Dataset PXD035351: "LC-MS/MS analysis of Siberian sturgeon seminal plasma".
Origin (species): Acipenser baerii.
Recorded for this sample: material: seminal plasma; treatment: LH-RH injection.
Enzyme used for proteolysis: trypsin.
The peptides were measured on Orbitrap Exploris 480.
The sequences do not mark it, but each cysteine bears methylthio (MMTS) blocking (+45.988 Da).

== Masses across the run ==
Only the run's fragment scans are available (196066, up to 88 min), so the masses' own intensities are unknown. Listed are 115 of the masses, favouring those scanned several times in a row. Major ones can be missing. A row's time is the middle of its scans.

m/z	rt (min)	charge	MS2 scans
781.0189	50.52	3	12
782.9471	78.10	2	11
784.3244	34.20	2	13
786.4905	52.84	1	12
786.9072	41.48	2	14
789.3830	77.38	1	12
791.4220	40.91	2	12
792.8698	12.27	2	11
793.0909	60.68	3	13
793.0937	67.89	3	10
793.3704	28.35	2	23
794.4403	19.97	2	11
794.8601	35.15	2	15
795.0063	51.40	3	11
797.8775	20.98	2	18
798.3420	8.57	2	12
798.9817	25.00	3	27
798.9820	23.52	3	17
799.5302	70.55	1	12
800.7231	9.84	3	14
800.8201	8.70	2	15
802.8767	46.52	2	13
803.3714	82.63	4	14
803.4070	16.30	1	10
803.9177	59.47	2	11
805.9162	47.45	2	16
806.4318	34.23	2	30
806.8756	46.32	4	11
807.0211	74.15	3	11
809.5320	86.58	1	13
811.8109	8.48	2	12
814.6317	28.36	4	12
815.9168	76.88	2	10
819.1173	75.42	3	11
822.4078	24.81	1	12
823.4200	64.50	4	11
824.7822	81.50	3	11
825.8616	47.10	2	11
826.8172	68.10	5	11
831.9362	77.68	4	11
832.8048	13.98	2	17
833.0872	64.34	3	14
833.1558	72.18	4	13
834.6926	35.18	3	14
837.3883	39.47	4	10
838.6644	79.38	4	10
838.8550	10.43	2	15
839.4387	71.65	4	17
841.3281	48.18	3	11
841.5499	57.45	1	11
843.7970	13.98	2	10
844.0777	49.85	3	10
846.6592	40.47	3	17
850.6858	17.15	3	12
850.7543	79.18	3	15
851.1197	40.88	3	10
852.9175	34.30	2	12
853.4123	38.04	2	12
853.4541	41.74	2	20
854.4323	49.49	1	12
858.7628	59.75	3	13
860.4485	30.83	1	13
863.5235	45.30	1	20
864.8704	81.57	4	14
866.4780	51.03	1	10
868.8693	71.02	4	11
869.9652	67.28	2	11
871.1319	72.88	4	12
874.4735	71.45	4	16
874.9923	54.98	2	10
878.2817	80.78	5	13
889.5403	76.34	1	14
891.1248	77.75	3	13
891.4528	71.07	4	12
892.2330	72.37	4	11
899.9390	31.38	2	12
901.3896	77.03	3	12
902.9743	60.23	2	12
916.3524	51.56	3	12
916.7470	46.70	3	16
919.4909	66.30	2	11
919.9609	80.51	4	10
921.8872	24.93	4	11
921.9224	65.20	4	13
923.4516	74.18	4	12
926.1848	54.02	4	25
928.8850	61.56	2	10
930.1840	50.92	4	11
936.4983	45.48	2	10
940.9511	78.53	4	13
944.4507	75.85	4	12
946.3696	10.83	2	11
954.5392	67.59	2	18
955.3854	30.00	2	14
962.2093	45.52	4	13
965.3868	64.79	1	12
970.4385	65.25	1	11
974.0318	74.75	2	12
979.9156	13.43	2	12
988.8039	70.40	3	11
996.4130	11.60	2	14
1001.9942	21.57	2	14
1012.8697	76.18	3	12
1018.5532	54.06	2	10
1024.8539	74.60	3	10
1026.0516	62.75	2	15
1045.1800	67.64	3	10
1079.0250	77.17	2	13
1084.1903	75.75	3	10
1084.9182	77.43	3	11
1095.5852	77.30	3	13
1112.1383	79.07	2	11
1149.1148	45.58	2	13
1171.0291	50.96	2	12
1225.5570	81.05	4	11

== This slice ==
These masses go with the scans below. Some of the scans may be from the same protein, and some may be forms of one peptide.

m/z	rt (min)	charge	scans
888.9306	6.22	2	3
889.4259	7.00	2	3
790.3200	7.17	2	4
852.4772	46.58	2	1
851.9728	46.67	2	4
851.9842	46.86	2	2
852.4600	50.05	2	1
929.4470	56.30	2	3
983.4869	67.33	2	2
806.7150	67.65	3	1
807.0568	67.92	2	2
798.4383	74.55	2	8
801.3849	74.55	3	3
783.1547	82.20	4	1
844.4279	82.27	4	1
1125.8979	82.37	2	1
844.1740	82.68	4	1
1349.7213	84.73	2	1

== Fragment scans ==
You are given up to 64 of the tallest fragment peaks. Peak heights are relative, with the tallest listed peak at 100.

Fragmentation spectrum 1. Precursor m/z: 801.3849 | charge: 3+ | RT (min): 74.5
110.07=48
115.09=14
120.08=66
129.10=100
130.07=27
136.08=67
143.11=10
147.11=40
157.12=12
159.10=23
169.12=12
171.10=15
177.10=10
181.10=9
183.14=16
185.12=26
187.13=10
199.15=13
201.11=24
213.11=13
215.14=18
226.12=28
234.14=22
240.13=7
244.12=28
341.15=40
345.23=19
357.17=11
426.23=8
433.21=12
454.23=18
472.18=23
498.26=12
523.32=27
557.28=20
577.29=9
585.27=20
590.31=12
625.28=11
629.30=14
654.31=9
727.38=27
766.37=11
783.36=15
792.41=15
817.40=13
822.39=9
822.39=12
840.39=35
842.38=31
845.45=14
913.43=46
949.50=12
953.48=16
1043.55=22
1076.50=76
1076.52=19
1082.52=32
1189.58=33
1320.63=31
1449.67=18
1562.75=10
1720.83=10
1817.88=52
Sequence: MPQDLPSALEMLYADHNEISK, 99%
Protein: Lumican (EOD39_10952, A0A444TWM7, Acipenser ruthenus)
Peak identities: {"immonium H": 110.07, "immonium Y": 136.08, "y1": 147.11, "int. PQ": 226.12, "y2": 234.14, "int. PQDL": 454.23, "b4": 472.18, "int. PSALE": 498.26, "a5": 557.28, "b5": 585.27, "y5": 590.31, "y6": 727.38, "y14²⁺": 817.40, "b8-H2O": 822.39, "b8": 840.39, "y8": 913.43, "b9": 953.48, "y9": 1076.50, "b10": 1082.52, "y10": 1189.58, "y11": 1320.63, "y12": 1449.67, "y13": 1562.75, "y15": 1720.83, "y16": 1817.88}

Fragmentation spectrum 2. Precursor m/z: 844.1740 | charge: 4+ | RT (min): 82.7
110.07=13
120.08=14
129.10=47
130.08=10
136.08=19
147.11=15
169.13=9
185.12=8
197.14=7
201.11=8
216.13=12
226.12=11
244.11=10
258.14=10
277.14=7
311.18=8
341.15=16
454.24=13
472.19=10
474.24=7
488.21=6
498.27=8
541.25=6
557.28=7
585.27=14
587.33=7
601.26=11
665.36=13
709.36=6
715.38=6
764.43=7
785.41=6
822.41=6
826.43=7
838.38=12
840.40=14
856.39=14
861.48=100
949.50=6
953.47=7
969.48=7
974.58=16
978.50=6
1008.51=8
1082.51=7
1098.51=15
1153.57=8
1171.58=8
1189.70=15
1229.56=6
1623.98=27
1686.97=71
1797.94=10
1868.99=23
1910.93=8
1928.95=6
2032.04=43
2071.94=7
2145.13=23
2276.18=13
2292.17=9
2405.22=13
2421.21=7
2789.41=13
Relative to scan 1, this peptide measures about 971.53 Da heavier. The peaks in common include that scan's b4, b5 and y1. Shifted by that mass: scan 1's y16 to 2789.41 (y24 here).
Sequence: MPQDLP(ox)SALEMLYADHNEISKLPVNYLQK, 60% / MPQDLPSALEM(ox)LYADHNEISKLPVNYLQK, 5% / M(ox)PQDLPSALEMLYADHNEISKLPVNYLQK, 5%
The site of the modification is ambiguous.
Protein: Lumican (EOD39_10952, A0A444TWM7, Acipenser ruthenus), if the peptide is right
Peak identities, assuming the first: {"immonium H": 110.07, "immonium Y": 136.08, "y1": 147.11, "int. PQ": 226.12, "b4": 472.19, "int. PVNY": 474.24, "a5": 557.28, "b5": 585.27, "y5": 665.36, "int. PVNYLQ": 715.38, "y6": 764.43, "b8-H2O": 838.38, "b8": 856.39, "y7": 861.48, "b9": 969.48, "y8": 974.58, "b10": 1098.51, "y10": 1189.70, "b11": 1229.56, "y15": 1797.94, "y16": 1868.99, "y17": 2032.04, "b18": 2071.94, "y18": 2145.13, "y19": 2276.18, "y20": 2405.22, "y24": 2789.41}

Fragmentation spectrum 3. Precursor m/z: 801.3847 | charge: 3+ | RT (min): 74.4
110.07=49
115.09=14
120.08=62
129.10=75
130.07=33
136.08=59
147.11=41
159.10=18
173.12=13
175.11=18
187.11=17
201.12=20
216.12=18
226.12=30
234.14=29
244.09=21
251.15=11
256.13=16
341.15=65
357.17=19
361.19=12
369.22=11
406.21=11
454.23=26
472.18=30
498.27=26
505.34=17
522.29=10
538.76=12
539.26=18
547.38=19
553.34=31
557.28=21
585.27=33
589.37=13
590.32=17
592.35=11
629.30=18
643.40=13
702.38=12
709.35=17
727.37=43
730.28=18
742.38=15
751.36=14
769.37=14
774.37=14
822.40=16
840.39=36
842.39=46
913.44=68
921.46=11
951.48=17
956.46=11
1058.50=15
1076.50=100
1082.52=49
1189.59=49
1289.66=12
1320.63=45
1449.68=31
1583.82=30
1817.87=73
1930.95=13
The same precursor as scan 1 and at about the same time. Recurring here: that scan's y5, y6, y8, y9, y10, y11, y12 and y16.
Sequence: MPQDLPSALEMLYADHNEISK, 99%
Protein: Lumican (EOD39_10952, A0A444TWM7, Acipenser ruthenus)
Peak identities: {"immonium H": 110.07, "y1-H2O": 129.10, "immonium Y": 136.08, "y1": 147.11, "int. PQ": 226.12, "y2": 234.14, "int. QD": 244.09, "int. PSA": 256.13, "int. LPSA": 369.22, "b4": 472.18, "y9²⁺": 538.76, "a5": 557.28, "b5": 585.27, "y5": 590.32, "int. PSALEM": 629.30, "y6-H2O": 709.35, "y6": 727.37, "b8": 840.39, "y7": 842.39, "y8": 913.44, "y9-H2O": 1058.50, "y9": 1076.50, "b10": 1082.52, "y10": 1189.59, "y11": 1320.63, "y12": 1449.68, "y16": 1817.87, "y17": 1930.95}

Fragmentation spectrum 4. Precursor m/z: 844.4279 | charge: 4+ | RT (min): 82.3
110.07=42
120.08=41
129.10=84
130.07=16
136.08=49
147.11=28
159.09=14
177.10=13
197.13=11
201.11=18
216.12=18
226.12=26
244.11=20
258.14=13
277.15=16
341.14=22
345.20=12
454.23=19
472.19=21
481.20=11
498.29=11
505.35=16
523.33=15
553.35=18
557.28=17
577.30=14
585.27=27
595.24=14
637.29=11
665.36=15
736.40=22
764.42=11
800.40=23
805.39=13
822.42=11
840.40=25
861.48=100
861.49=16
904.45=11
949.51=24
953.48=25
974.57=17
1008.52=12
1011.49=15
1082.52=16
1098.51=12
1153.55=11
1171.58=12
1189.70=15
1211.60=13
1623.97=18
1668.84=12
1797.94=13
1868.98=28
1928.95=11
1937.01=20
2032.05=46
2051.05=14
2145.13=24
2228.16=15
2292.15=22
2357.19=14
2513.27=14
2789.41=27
Sequence: MPQDLPSALEM(ox)LYADHNEISKLPVNYLQK selected as M+1, 95%
Protein: Lumican (EOD39_10952, A0A444TWM7, Acipenser ruthenus)
Peak identities: {"immonium H": 110.07, "immonium Y": 136.08, "y1": 147.11, "int. PV": 197.13, "int. PQ": 226.12, "int. PQD": 341.14, "b4": 472.19, "a5": 557.28, "b5": 585.27, "y5": 665.36, "b8": 840.40, "y7": 861.48, "b9": 953.48, "y8": 974.57, "b10": 1082.52, "y10": 1189.70, "y15": 1797.94, "y16": 1868.98, "y17": 2032.05, "y18": 2145.13, "y19-CH4SO": 2228.16, "y19": 2292.15, "y24": 2789.41}

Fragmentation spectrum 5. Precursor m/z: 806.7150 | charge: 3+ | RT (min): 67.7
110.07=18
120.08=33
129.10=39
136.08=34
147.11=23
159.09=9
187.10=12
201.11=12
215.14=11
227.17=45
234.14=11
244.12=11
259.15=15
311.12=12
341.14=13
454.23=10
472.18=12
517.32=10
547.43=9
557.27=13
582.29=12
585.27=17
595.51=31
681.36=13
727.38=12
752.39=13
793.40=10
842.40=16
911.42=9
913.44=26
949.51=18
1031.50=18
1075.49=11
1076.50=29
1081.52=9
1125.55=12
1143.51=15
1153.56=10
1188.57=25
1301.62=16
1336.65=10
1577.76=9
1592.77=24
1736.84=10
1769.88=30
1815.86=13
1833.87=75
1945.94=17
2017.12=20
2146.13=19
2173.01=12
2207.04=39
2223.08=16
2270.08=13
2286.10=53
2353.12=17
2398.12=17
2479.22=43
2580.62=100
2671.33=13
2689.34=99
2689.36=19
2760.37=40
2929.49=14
Sequence: MPQDLPSSLEMLYADHNEISK, 60% / MPQDLPSALEM(ox)LYADHNEISK, 25%
More than one sequence is compatible with the scan.
Peak identities, assuming the first: {"immonium H": 110.07, "immonium Y": 136.08, "y1": 147.11, "y2": 234.14, "int. PQD": 341.14, "int. PQDL": 454.23, "b4": 472.18, "a5": 557.27, "b5": 585.27, "y6": 727.38, "y7": 842.40, "y8": 913.44, "y18²⁺": 1031.50, "y9": 1076.50, "y15": 1736.84, "y16-H2O": 1815.86, "y16": 1833.87, "y19-NH3": 2173.01, "y20-NH3": 2270.08}

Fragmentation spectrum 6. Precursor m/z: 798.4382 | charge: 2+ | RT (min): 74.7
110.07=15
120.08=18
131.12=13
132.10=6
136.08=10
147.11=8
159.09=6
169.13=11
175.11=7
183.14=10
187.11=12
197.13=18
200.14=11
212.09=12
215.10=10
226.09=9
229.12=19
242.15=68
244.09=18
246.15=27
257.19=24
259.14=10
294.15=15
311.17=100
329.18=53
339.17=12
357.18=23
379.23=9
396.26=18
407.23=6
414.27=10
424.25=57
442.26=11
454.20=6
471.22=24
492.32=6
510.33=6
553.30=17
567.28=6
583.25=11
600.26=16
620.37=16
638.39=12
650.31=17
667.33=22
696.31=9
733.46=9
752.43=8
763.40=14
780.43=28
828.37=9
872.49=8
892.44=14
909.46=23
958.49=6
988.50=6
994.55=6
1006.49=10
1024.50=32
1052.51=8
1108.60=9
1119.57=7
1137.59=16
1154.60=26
Sequence: LQSIPVINENLENL, 99%
Protein: Lumican (EOD39_10952, A0A444TWM7, Acipenser ruthenus)
Peak identities: {"int. PV": 197.13, "y2-NH3": 229.12, "b2": 242.15, "int. NE": 244.09, "y2": 246.15, "b3-H2O": 311.17, "b3": 329.18, "y3-H2O": 357.18, "a4": 414.27, "b4-H2O": 424.25, "b4": 442.26, "int. INEN": 471.22, "int. PVINE": 553.30, "b6-H2O": 620.37, "b6": 638.39, "b7-H2O": 733.46, "y7-NH3": 828.37, "y8": 958.49, "b9": 994.55, "b10": 1108.60, "y10-NH3": 1137.59, "y10": 1154.60}

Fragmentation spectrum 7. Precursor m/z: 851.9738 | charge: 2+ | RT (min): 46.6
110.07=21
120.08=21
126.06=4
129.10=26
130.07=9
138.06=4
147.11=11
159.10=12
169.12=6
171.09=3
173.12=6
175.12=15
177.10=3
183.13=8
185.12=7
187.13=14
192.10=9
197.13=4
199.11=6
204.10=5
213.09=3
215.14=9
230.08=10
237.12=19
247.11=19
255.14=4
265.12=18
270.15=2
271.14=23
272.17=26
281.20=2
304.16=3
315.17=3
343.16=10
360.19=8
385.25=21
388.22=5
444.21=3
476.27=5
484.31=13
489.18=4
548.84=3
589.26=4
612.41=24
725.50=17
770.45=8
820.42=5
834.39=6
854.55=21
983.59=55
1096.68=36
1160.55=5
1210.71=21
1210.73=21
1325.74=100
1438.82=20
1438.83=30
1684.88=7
Sequence: YTLN(deam)NIEEIKVIPR, 90% / YTLNN(deam)IEEIKVIPR, 5%
The site of the modification is ambiguous.
Protein: Fetuin-B (EOD39_11006, A0A662YSS8, Acipenser ruthenus)
Peak identities, assuming the first: {"y1": 175.12, "int. N(deam)N": 230.08, "a2": 237.12, "b2-H2O": 247.11, "y2-NH3": 255.14, "b2": 265.12, "y2": 272.17, "int. LN(deam)N": 343.16, "b3-H2O": 360.19, "y3": 385.25, "int. TLN(deam)N": 444.21, "y9²⁺": 548.84, "b5-H2O": 589.26, "y5": 612.41, "y6": 725.50, "y13²⁺": 770.45, "y7": 854.55, "y8": 983.59, "y9": 1096.68, "y10": 1210.71, "y11": 1325.74, "y12": 1438.82}

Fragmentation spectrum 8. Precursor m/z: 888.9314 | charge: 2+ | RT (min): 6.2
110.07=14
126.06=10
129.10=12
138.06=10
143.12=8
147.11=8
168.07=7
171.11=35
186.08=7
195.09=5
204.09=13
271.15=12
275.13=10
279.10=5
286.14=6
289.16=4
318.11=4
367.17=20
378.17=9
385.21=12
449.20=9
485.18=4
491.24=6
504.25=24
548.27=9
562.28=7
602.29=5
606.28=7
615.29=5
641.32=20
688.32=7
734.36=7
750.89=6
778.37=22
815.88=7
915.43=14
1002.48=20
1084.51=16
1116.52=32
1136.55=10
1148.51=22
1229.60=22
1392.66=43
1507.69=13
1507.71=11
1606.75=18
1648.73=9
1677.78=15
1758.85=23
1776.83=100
Sequence: VAVDYINSHHHHGYK, 99%
Protein: Fetuin-B (EOD39_11006, A0A662YSS8, Acipenser ruthenus)
Peak identities: {"immonium H": 110.07, "y1-H2O": 129.10, "a2": 143.12, "y1": 147.11, "int. HG": 195.09, "int. HH": 275.13, "int. DY": 279.10, "int. AVD": 286.14, "int. VDY": 378.17, "b4": 385.21, "int. AVDY": 449.20, "b9-H2O²⁺": 491.24, "y4": 504.25, "b5": 548.27, "y10²⁺": 615.29, "y5": 641.32, "y11-NH3²⁺": 688.32, "b13²⁺": 734.36, "y6": 778.37, "b14²⁺": 815.88, "y7": 915.43, "y8": 1002.48, "y9": 1116.52, "b10": 1136.55, "y10": 1229.60, "y11": 1392.66, "y12": 1507.69, "y13": 1606.75, "y14": 1677.78}

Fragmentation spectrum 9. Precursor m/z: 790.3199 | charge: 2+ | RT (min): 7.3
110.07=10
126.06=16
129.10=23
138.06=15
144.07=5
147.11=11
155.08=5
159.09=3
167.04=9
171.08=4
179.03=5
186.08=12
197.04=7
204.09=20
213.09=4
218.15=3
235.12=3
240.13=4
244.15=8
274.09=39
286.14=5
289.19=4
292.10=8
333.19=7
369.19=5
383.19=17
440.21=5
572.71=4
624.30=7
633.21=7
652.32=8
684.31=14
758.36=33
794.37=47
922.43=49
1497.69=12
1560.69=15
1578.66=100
Sequence: RPDCDSPESEEAAK, 90%
Protein: Fetuin-B (EOD39_11006, A0A662YSS8, Acipenser ruthenus)
Peak identities: {"y1-H2O": 129.10, "y1": 147.11, "y2": 218.15, "y3": 289.19, "b3": 369.19, "b10-H2O²⁺": 572.71, "b5": 633.21}

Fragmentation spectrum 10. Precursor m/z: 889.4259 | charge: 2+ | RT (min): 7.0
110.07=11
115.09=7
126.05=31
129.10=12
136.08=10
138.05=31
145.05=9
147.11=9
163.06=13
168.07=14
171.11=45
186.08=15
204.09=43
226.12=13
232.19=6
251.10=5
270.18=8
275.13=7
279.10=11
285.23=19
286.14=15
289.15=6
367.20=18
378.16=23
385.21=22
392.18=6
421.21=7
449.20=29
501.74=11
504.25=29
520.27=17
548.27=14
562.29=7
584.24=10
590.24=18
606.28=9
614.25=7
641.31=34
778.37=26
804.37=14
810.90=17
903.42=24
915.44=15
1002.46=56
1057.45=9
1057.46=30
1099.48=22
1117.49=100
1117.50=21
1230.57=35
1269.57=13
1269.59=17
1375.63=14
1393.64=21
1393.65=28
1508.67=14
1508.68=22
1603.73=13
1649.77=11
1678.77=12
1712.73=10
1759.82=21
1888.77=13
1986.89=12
Relative to scan 8, this peptide measures about 0.99 Da heavier. Recurring here: scan 8's b4, b5, y1, y4, y5, y6, y7 and y8. Moved by the same mass: scan 8's y9 to 1117.49, y10 to 1230.57, y11 to 1393.64, y12 to 1508.67, y14 to 1678.77.
Sequence: VAVDYIN(deam)SHHHHGYK, 99%
Protein: Fetuin-B (EOD39_11006, A0A662YSS8, Acipenser ruthenus)
Peak identities: {"immonium H": 110.07, "y1-H2O": 129.10, "immonium Y": 136.08, "y1": 147.11, "b2": 171.11, "int. DY-CO": 251.10, "b3": 270.18, "int. DY": 279.10, "int. AVD": 286.14, "y3": 367.20, "b4": 385.21, "int. DYI": 392.18, "int. AVDY": 449.20, "y8²⁺": 501.74, "y4": 504.25, "a5": 520.27, "b5": 548.27, "y5": 641.31, "y6": 778.37, "y13²⁺": 804.37, "y7": 915.44, "y8": 1002.46, "y9-H2O": 1099.48, "y9": 1117.49, "y10": 1230.57, "y11-H2O": 1375.63, "y11": 1393.64, "y12": 1508.67, "y14": 1678.77}

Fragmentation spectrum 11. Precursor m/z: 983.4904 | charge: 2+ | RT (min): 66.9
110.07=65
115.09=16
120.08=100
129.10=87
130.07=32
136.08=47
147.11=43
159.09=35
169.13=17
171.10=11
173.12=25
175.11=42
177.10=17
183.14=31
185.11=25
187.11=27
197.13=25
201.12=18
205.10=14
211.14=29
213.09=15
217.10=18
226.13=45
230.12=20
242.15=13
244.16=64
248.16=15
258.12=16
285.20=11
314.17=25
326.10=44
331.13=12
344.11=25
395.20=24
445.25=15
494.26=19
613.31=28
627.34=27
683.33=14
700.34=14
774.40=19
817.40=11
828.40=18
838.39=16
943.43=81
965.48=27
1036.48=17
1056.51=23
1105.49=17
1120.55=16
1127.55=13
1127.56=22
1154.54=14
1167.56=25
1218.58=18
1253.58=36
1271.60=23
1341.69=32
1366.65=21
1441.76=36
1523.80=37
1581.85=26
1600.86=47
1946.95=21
Sequence: HYALGASQDLAGSLFLSSE, 80%
Protein: Fetuin-B (EOD39_11006, A0A662YSS8, Acipenser ruthenus), if the peptide is right
Peak identities: {"immonium H": 110.07, "immonium F": 120.08, "immonium Y": 136.08, "int. ALG": 242.15, "int. SQD": 331.13, "b6": 613.31, "b7": 700.34, "b8": 828.40, "b9": 943.43, "b10": 1056.51, "y11-H2O": 1120.55, "b11": 1127.55, "b12-NH3": 1167.56, "b13-H2O": 1253.58, "b13": 1271.60, "b14-H2O": 1366.65}

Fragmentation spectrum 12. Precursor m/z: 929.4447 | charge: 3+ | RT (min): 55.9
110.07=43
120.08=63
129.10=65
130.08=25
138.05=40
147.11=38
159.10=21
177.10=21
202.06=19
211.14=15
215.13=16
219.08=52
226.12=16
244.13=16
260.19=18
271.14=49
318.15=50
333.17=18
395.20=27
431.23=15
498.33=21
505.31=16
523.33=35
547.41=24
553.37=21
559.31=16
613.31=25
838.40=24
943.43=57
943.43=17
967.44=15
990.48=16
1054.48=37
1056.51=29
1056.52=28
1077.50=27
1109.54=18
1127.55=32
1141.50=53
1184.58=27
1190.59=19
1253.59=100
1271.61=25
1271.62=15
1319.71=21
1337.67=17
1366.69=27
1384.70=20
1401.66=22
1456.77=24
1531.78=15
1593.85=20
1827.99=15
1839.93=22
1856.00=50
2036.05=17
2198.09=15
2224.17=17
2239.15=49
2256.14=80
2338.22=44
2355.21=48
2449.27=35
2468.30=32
Sequence: HYALGASQDLAGSLFLSSESEQVM(ox)TK selected as M+1, 99%
Protein: Fetuin-B (EOD39_11006, A0A662YSS8, Acipenser ruthenus)
Peak identities: {"immonium H": 110.07, "immonium F": 120.08, "y1": 147.11, "y3": 395.20, "b6": 613.31, "y7": 838.40, "b9": 943.43, "y8": 967.44, "y9-CH4SO": 990.48, "y9": 1054.48, "b10": 1056.51, "y10-CH4SO": 1077.50, "b11-H2O": 1109.54, "b11": 1127.55, "y10": 1141.50, "b12": 1184.58, "y11-CH4SO": 1190.59, "b13-H2O": 1253.59, "b13": 1271.61, "y12-CH4SO": 1337.67, "b14-H2O": 1366.69, "b14": 1384.70, "y12": 1401.66, "b15": 1531.78}

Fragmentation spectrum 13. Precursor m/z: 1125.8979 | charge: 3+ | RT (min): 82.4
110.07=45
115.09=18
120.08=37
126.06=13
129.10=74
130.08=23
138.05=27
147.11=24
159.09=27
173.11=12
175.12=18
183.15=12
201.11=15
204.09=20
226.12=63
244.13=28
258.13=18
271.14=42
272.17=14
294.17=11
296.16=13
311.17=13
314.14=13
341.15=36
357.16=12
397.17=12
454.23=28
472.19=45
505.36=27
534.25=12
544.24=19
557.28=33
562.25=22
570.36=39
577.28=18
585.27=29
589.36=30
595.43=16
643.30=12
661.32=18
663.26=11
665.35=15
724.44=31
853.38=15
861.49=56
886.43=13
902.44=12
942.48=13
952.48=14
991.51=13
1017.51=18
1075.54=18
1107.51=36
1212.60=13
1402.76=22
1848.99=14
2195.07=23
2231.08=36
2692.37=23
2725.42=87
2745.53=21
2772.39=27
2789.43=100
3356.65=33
Sequence: MPQDLPSALEM(ox)LYADHNEISKLPVNYLQK selected as M+2, 80%
Protein: Lumican (EOD39_10952, A0A444TWM7, Acipenser ruthenus), if the peptide is right
Peak identities: {"immonium H": 110.07, "y1": 147.11, "int. PVN": 311.17, "int. PQD": 341.15, "b3": 357.16, "int. PQDL": 454.23, "b4": 472.19, "a5": 557.28, "b5": 585.27, "y5": 665.35, "y7": 861.49, "y23": 2692.37, "y24-CH4SO": 2725.42, "y24-NH3": 2772.39, "y24": 2789.43}

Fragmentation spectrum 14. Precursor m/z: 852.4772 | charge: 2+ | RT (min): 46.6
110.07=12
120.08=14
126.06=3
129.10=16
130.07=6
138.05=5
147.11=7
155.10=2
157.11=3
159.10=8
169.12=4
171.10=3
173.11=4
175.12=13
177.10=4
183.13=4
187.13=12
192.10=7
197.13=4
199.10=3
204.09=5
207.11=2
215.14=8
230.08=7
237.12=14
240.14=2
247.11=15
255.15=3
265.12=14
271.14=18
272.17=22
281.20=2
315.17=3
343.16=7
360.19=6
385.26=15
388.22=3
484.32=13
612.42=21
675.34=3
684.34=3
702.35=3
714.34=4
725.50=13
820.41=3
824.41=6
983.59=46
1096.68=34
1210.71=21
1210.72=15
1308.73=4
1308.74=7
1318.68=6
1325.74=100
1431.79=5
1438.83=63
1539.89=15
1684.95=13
Sequence: YTLN(deam)NIEEIKVIPR selected as M+1, 90%
Protein: Fetuin-B (EOD39_11006, A0A662YSS8, Acipenser ruthenus)
Peak identities: {"y1": 175.12, "int. TL-H2O": 197.13, "int. TL": 215.14, "a2": 237.12, "b2-H2O": 247.11, "y2-NH3": 255.15, "b2": 265.12, "y2": 272.17, "int. LN(deam)N": 343.16, "b3-H2O": 360.19, "y3": 385.26, "y4": 484.32, "y5": 612.42, "b6-H2O": 702.35, "y6": 725.50, "y8": 983.59, "y9": 1096.68, "y10": 1210.71, "b11": 1318.68, "y11": 1325.74, "y12": 1438.83, "y13": 1539.89}

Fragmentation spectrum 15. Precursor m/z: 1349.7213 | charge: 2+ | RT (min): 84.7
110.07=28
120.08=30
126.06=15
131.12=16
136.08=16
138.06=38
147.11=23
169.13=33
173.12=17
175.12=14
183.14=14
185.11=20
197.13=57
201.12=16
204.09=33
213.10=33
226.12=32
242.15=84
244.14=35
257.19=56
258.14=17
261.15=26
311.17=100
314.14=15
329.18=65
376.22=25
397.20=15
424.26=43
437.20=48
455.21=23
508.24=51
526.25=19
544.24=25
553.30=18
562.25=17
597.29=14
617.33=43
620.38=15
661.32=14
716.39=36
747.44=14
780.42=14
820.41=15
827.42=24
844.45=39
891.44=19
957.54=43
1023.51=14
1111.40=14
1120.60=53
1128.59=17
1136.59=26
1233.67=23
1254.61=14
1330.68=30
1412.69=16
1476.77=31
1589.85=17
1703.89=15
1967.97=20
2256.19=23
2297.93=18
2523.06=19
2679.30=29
Sequence: LQSIPVINENLENLYLQVNEINK selected as M+1, 98%
Protein: Lumican (EOD39_10952, A0A444TWM7, Acipenser ruthenus)
Peak identities: {"immonium Y": 136.08, "y1": 147.11, "int. PV": 197.13, "b2": 242.15, "y2": 261.15, "b3-H2O": 311.17, "b3": 329.18, "b4-H2O": 424.26, "int. PVINE": 553.30, "y5": 617.33, "b6-H2O": 620.38, "y6": 716.39, "y7-NH3": 827.42, "y7": 844.45, "y8": 957.54, "y9": 1120.60, "y19²⁺": 1128.59, "y10": 1233.67, "y11-NH3": 1330.68, "y12": 1476.77, "y13": 1589.85, "y14": 1703.89, "y19": 2256.19}

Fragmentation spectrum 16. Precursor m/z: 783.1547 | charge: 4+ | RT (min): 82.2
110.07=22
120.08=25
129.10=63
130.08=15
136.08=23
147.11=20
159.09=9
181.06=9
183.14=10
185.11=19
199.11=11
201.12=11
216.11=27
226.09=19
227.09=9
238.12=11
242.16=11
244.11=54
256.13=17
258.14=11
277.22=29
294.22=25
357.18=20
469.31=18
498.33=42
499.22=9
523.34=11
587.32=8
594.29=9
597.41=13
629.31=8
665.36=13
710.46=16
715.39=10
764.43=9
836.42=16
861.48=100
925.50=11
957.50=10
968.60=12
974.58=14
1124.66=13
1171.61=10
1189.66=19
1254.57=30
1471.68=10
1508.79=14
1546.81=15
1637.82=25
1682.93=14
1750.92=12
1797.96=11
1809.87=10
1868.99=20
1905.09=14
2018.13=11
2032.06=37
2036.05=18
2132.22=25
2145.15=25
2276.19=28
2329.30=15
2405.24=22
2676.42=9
Sequence: QDLPSALEMLYADHNEISKLPVNYLQK, 99%
Protein: Lumican (EOD39_10952, A0A444TWM7, Acipenser ruthenus)
Peak identities: {"immonium H": 110.07, "immonium Y": 136.08, "y1": 147.11, "int. PSA-H2O": 238.12, "int. PSA": 256.13, "b3": 357.18, "int. PVNYL": 587.32, "b6-H2O": 594.29, "y5": 665.36, "y6": 764.43, "b8-H2O": 836.42, "y7": 861.48, "y8": 974.58, "y14": 1682.93, "y15": 1797.96, "y16": 1868.99, "y17": 2032.06, "y18": 2145.15, "y19": 2276.19, "y20": 2405.24, "y23": 2676.42}

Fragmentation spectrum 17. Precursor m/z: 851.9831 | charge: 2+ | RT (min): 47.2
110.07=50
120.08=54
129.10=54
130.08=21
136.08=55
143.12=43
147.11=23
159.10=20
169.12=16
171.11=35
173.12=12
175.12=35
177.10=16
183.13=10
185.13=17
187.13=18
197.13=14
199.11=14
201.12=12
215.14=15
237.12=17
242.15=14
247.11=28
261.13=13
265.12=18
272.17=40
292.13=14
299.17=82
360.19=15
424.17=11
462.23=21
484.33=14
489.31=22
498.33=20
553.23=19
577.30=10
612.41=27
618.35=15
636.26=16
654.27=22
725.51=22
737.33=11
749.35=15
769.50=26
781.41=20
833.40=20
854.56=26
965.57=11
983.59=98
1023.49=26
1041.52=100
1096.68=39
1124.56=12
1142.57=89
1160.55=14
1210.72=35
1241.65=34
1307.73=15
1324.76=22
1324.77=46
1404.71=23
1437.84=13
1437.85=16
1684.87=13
Sequence: YTLNNIEEIKVIPR selected as M+1, 99%
Protein: Fetuin-B (EOD39_11006, A0A662YSS8, Acipenser ruthenus)
Peak identities: {"immonium Y": 136.08, "y1": 175.12, "a2": 237.12, "b2-H2O": 247.11, "b2": 265.12, "y2": 272.17, "b3-H2O": 360.19, "y4": 484.33, "y5": 612.41, "y6": 725.51, "y7": 854.56, "y8-H2O": 965.57, "y8": 983.59, "y9": 1096.68, "y10": 1210.72, "y11-NH3": 1307.73, "y11": 1324.76, "y12": 1437.84}

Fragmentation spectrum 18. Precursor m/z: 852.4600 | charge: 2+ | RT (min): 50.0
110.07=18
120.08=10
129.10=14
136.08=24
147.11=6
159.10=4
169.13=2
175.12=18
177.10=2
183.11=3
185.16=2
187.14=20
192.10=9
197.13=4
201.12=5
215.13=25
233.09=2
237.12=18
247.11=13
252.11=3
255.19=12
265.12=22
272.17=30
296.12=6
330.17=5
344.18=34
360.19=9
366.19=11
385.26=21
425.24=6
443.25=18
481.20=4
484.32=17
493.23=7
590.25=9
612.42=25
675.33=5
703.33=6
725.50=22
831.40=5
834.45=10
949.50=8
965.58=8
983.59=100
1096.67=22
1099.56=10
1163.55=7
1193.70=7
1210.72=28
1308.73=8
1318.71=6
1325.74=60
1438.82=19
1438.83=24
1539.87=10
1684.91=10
Sequence: YTLN(deam)NIEEIKVIPR selected as M+1, 90%
Protein: Fetuin-B (EOD39_11006, A0A662YSS8, Acipenser ruthenus)
Peak identities: {"immonium Y": 136.08, "a2": 237.12, "b2-H2O": 247.11, "b2": 265.12, "y2": 272.17, "int. TLN(deam)": 330.17, "b3-H2O": 360.19, "y3": 385.26, "y4": 484.32, "b4": 493.23, "b5-NH3": 590.25, "y5": 612.42, "b6-NH3": 703.33, "y6": 725.50, "y8-H2O": 965.58, "y8": 983.59, "y9": 1096.67, "y10-NH3": 1193.70, "y10": 1210.72, "y11": 1325.74, "y12": 1438.83, "y13": 1539.87}

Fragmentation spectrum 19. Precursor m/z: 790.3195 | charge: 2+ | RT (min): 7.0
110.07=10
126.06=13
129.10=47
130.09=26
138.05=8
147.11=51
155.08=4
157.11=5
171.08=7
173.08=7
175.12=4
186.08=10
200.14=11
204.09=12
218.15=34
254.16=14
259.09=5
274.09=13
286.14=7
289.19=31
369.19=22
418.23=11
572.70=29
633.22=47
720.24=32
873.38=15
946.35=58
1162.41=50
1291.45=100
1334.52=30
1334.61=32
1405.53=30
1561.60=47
The same precursor as scan 9 and at about the same time. Recurring here: that scan's b3, b5, y1, y2 and y3.
Sequence: RPDCDSPESEEAAK, 99%
Protein: Fetuin-B (EOD39_11006, A0A662YSS8, Acipenser ruthenus)
Peak identities: {"y1-H2O": 129.10, "y1-NH3": 130.09, "y1": 147.11, "y2-H2O": 200.14, "y2": 218.15, "b2": 254.16, "int. EE": 259.09, "y3": 289.19, "b3": 369.19, "y4": 418.23, "b10-H2O²⁺": 572.70, "b5": 633.22, "b6": 720.24, "b8": 946.35, "b10": 1162.41, "b11": 1291.45, "y13-H2O": 1405.53}

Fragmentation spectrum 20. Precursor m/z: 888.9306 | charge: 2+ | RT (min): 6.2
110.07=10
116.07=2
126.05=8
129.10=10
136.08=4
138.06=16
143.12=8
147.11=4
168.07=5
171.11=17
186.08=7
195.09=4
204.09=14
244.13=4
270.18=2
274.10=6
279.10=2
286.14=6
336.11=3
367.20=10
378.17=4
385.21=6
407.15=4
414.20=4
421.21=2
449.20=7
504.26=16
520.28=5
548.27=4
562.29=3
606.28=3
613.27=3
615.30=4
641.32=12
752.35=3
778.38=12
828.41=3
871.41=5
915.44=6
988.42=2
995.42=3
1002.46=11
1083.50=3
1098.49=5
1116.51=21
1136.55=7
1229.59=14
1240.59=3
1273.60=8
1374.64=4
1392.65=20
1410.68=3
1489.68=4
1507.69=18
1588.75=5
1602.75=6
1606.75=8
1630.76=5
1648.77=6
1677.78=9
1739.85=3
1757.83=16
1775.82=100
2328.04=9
Same precursor as scan 8 and at about the same time. Recurring here: that scan's y8, y9, y10, y10²⁺, y11, y12, y13 and y14.
Sequence: VAVDYINSHHHHGYK, 99%
Protein: Fetuin-B (EOD39_11006, A0A662YSS8, Acipenser ruthenus)
Peak identities: {"immonium H": 110.07, "y1-H2O": 129.10, "immonium Y": 136.08, "a2": 143.12, "y1": 147.11, "int. HG": 195.09, "b3": 270.18, "int. DY": 279.10, "int. AVD": 286.14, "y3": 367.20, "int. VDY": 378.17, "b4": 385.21, "int. AVDY": 449.20, "y4": 504.26, "a5": 520.28, "b5": 548.27, "y10²⁺": 615.30, "y5": 641.32, "y6": 778.38, "y7": 915.44, "y8": 1002.46, "y9-H2O": 1098.49, "y9": 1116.51, "b10": 1136.55, "y10": 1229.59, "b11": 1273.60, "y11-H2O": 1374.64, "y11": 1392.65, "b12": 1410.68, "y12-H2O": 1489.68, "y12": 1507.69, "y13-H2O": 1588.75, "a14": 1602.75, "y13": 1606.75, "b14": 1630.76, "y14": 1677.78}

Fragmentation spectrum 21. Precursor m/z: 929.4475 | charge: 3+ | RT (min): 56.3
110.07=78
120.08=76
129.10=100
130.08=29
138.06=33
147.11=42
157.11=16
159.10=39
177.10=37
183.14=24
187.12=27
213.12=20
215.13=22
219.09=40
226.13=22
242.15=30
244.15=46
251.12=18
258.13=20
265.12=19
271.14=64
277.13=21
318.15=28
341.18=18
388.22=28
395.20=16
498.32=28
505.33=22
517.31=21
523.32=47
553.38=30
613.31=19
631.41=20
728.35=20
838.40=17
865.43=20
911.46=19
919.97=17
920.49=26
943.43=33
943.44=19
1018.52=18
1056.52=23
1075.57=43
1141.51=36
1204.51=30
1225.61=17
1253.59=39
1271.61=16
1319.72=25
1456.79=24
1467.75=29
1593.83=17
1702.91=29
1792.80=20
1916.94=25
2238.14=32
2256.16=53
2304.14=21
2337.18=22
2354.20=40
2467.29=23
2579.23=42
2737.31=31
Sequence: HYALGASQDLAGSLFLSSESEQVM(ox)TK selected as M+1, 90%
Protein: Fetuin-B (EOD39_11006, A0A662YSS8, Acipenser ruthenus)
Peak identities: {"immonium H": 110.07, "immonium F": 120.08, "y1": 147.11, "int. ALG": 242.15, "y3": 395.20, "b6": 613.31, "y7": 838.40, "y16²⁺": 865.43, "b9": 943.43, "b10": 1056.52, "y10": 1141.51, "b13-H2O": 1253.59, "b13": 1271.61}

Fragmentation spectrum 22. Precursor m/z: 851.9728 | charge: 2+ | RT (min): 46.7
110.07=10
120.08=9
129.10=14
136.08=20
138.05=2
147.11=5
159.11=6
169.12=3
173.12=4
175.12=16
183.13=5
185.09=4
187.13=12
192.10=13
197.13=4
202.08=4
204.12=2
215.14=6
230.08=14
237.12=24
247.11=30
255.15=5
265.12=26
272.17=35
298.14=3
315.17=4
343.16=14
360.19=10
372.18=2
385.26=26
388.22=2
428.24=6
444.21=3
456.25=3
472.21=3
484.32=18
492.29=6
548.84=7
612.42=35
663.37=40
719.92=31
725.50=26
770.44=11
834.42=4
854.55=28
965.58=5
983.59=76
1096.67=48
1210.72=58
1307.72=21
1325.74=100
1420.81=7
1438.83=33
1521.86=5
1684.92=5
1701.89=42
The same precursor as scan 7 and at about the same time. Recurring here: that scan's y6, y8, y9, y9²⁺, y10, y11, y12 and y13²⁺.
Sequence: YTLN(deam)NIEEIKVIPR, 95%
Protein: Fetuin-B (EOD39_11006, A0A662YSS8, Acipenser ruthenus)
Peak identities: {"immonium Y": 136.08, "y1": 175.12, "int. TL-H2O": 197.13, "int. N(deam)N-CO": 202.08, "int. TL": 215.14, "int. N(deam)N": 230.08, "a2": 237.12, "b2-H2O": 247.11, "y2-NH3": 255.15, "b2": 265.12, "y2": 272.17, "int. LN(deam)N": 343.16, "b3-H2O": 360.19, "int. IEE": 372.18, "y3": 385.26, "int. TLN(deam)N": 444.21, "int. LN(deam)NI": 456.25, "int. N(deam)NIE": 472.21, "y4": 484.32, "y8²⁺": 492.29, "y9²⁺": 548.84, "y5": 612.42, "y11²⁺": 663.37, "y12²⁺": 719.92, "y6": 725.50, "y13²⁺": 770.44, "y8-H2O": 965.58, "y8": 983.59, "y9": 1096.67, "y10": 1210.72, "y11-H2O": 1307.72, "y11": 1325.74, "y12-H2O": 1420.81, "y12": 1438.83, "y13-H2O": 1521.86}

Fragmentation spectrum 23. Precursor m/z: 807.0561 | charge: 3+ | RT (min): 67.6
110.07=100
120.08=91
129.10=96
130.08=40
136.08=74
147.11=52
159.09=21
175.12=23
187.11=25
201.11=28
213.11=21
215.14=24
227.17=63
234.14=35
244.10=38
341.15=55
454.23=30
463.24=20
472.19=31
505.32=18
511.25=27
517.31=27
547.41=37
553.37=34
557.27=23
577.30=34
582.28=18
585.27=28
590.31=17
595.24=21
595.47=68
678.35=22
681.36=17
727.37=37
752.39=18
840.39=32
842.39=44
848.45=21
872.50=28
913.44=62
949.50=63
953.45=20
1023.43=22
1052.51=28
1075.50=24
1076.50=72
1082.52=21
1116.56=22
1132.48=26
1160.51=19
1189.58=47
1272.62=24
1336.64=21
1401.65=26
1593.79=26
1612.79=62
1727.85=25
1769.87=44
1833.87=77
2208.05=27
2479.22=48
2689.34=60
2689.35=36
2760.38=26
Sequence: MPQDLPSALEM(ox)LYADHNEISK selected as M+1, 99%
Protein: Lumican (EOD39_10952, A0A444TWM7, Acipenser ruthenus)
Peak identities: {"immonium H": 110.07, "immonium Y": 136.08, "y1": 147.11, "y2": 234.14, "int. PQDL": 454.23, "b4": 472.19, "a5": 557.27, "b5": 585.27, "y5": 590.31, "y6": 727.37, "b8": 840.39, "y7": 842.39, "y8": 913.44, "y9": 1076.50, "b10": 1082.52, "y10": 1189.58, "y11-CH4SO": 1272.62, "y16-CH4SO": 1769.87, "y16": 1833.87}

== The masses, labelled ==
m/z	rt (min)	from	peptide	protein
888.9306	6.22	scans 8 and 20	VAVDYINSHHHHGYK	Fetuin-B (A0A662YSS8)
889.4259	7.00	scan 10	VAVDYIN(deam)SHHHHGYK	Fetuin-B (A0A662YSS8)
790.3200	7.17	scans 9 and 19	RPDCDSPESEEAAK	Fetuin-B (A0A662YSS8)
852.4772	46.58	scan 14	YTLN(deam)NIEEIKVIPR selected as M+1	Fetuin-B (A0A662YSS8)
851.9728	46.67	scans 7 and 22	YTLN(deam)NIEEIKVIPR	Fetuin-B (A0A662YSS8)
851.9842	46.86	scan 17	YTLNNIEEIKVIPR selected as M+1	Fetuin-B (A0A662YSS8)
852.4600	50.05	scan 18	YTLN(deam)NIEEIKVIPR selected as M+1	Fetuin-B (A0A662YSS8)
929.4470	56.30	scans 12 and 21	HYALGASQDLAGSLFLSSESEQVM(ox)TK selected as M+1	Fetuin-B (A0A662YSS8)
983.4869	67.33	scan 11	HYALGASQDLAGSLFLSSE (uncertain)	Fetuin-B (A0A662YSS8), if the peptide is right
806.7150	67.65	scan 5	MPQDLPSSLEMLYADHNEISK (uncertain)	-
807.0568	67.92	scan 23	MPQDLPSALEM(ox)LYADHNEISK selected as M+1	Lumican (A0A444TWM7)
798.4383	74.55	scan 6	LQSIPVINENLENL	Lumican (A0A444TWM7)
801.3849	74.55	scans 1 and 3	MPQDLPSALEMLYADHNEISK	Lumican (A0A444TWM7)
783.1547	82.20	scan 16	QDLPSALEMLYADHNEISKLPVNYLQK	Lumican (A0A444TWM7)
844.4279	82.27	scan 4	MPQDLPSALEM(ox)LYADHNEISKLPVNYLQK selected as M+1	Lumican (A0A444TWM7)
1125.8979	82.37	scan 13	MPQDLPSALEM(ox)LYADHNEISKLPVNYLQK selected as M+2 (uncertain)	Lumican (A0A444TWM7), if the peptide is right
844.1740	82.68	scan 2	MPQDLP(ox)SALEMLYADHNEISKLPVNYLQK (uncertain)	Lumican (A0A444TWM7), if the peptide is right
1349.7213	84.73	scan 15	LQSIPVINENLENLYLQVNEINK selected as M+1	Lumican (A0A444TWM7)

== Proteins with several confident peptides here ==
- Scans 1, 3, 4, 6, 15, 16 and 23: 5 peptides of Lumican (EOD39_10952, A0A444TWM7, Acipenser ruthenus). These scans cover residues 590-618 and 657-679 of its 729 residues. Scans 2 and 13 may belong here too.
- Scans 7, 8, 9, 10, 12, 14, 17, 18, 19, 20, 21 and 22: 4 peptides of Fetuin-B (EOD39_11006, A0A662YSS8, Acipenser ruthenus). These scans cover residues 28-70 and 140-165 of its 588 residues. Scan 11 may belong here too.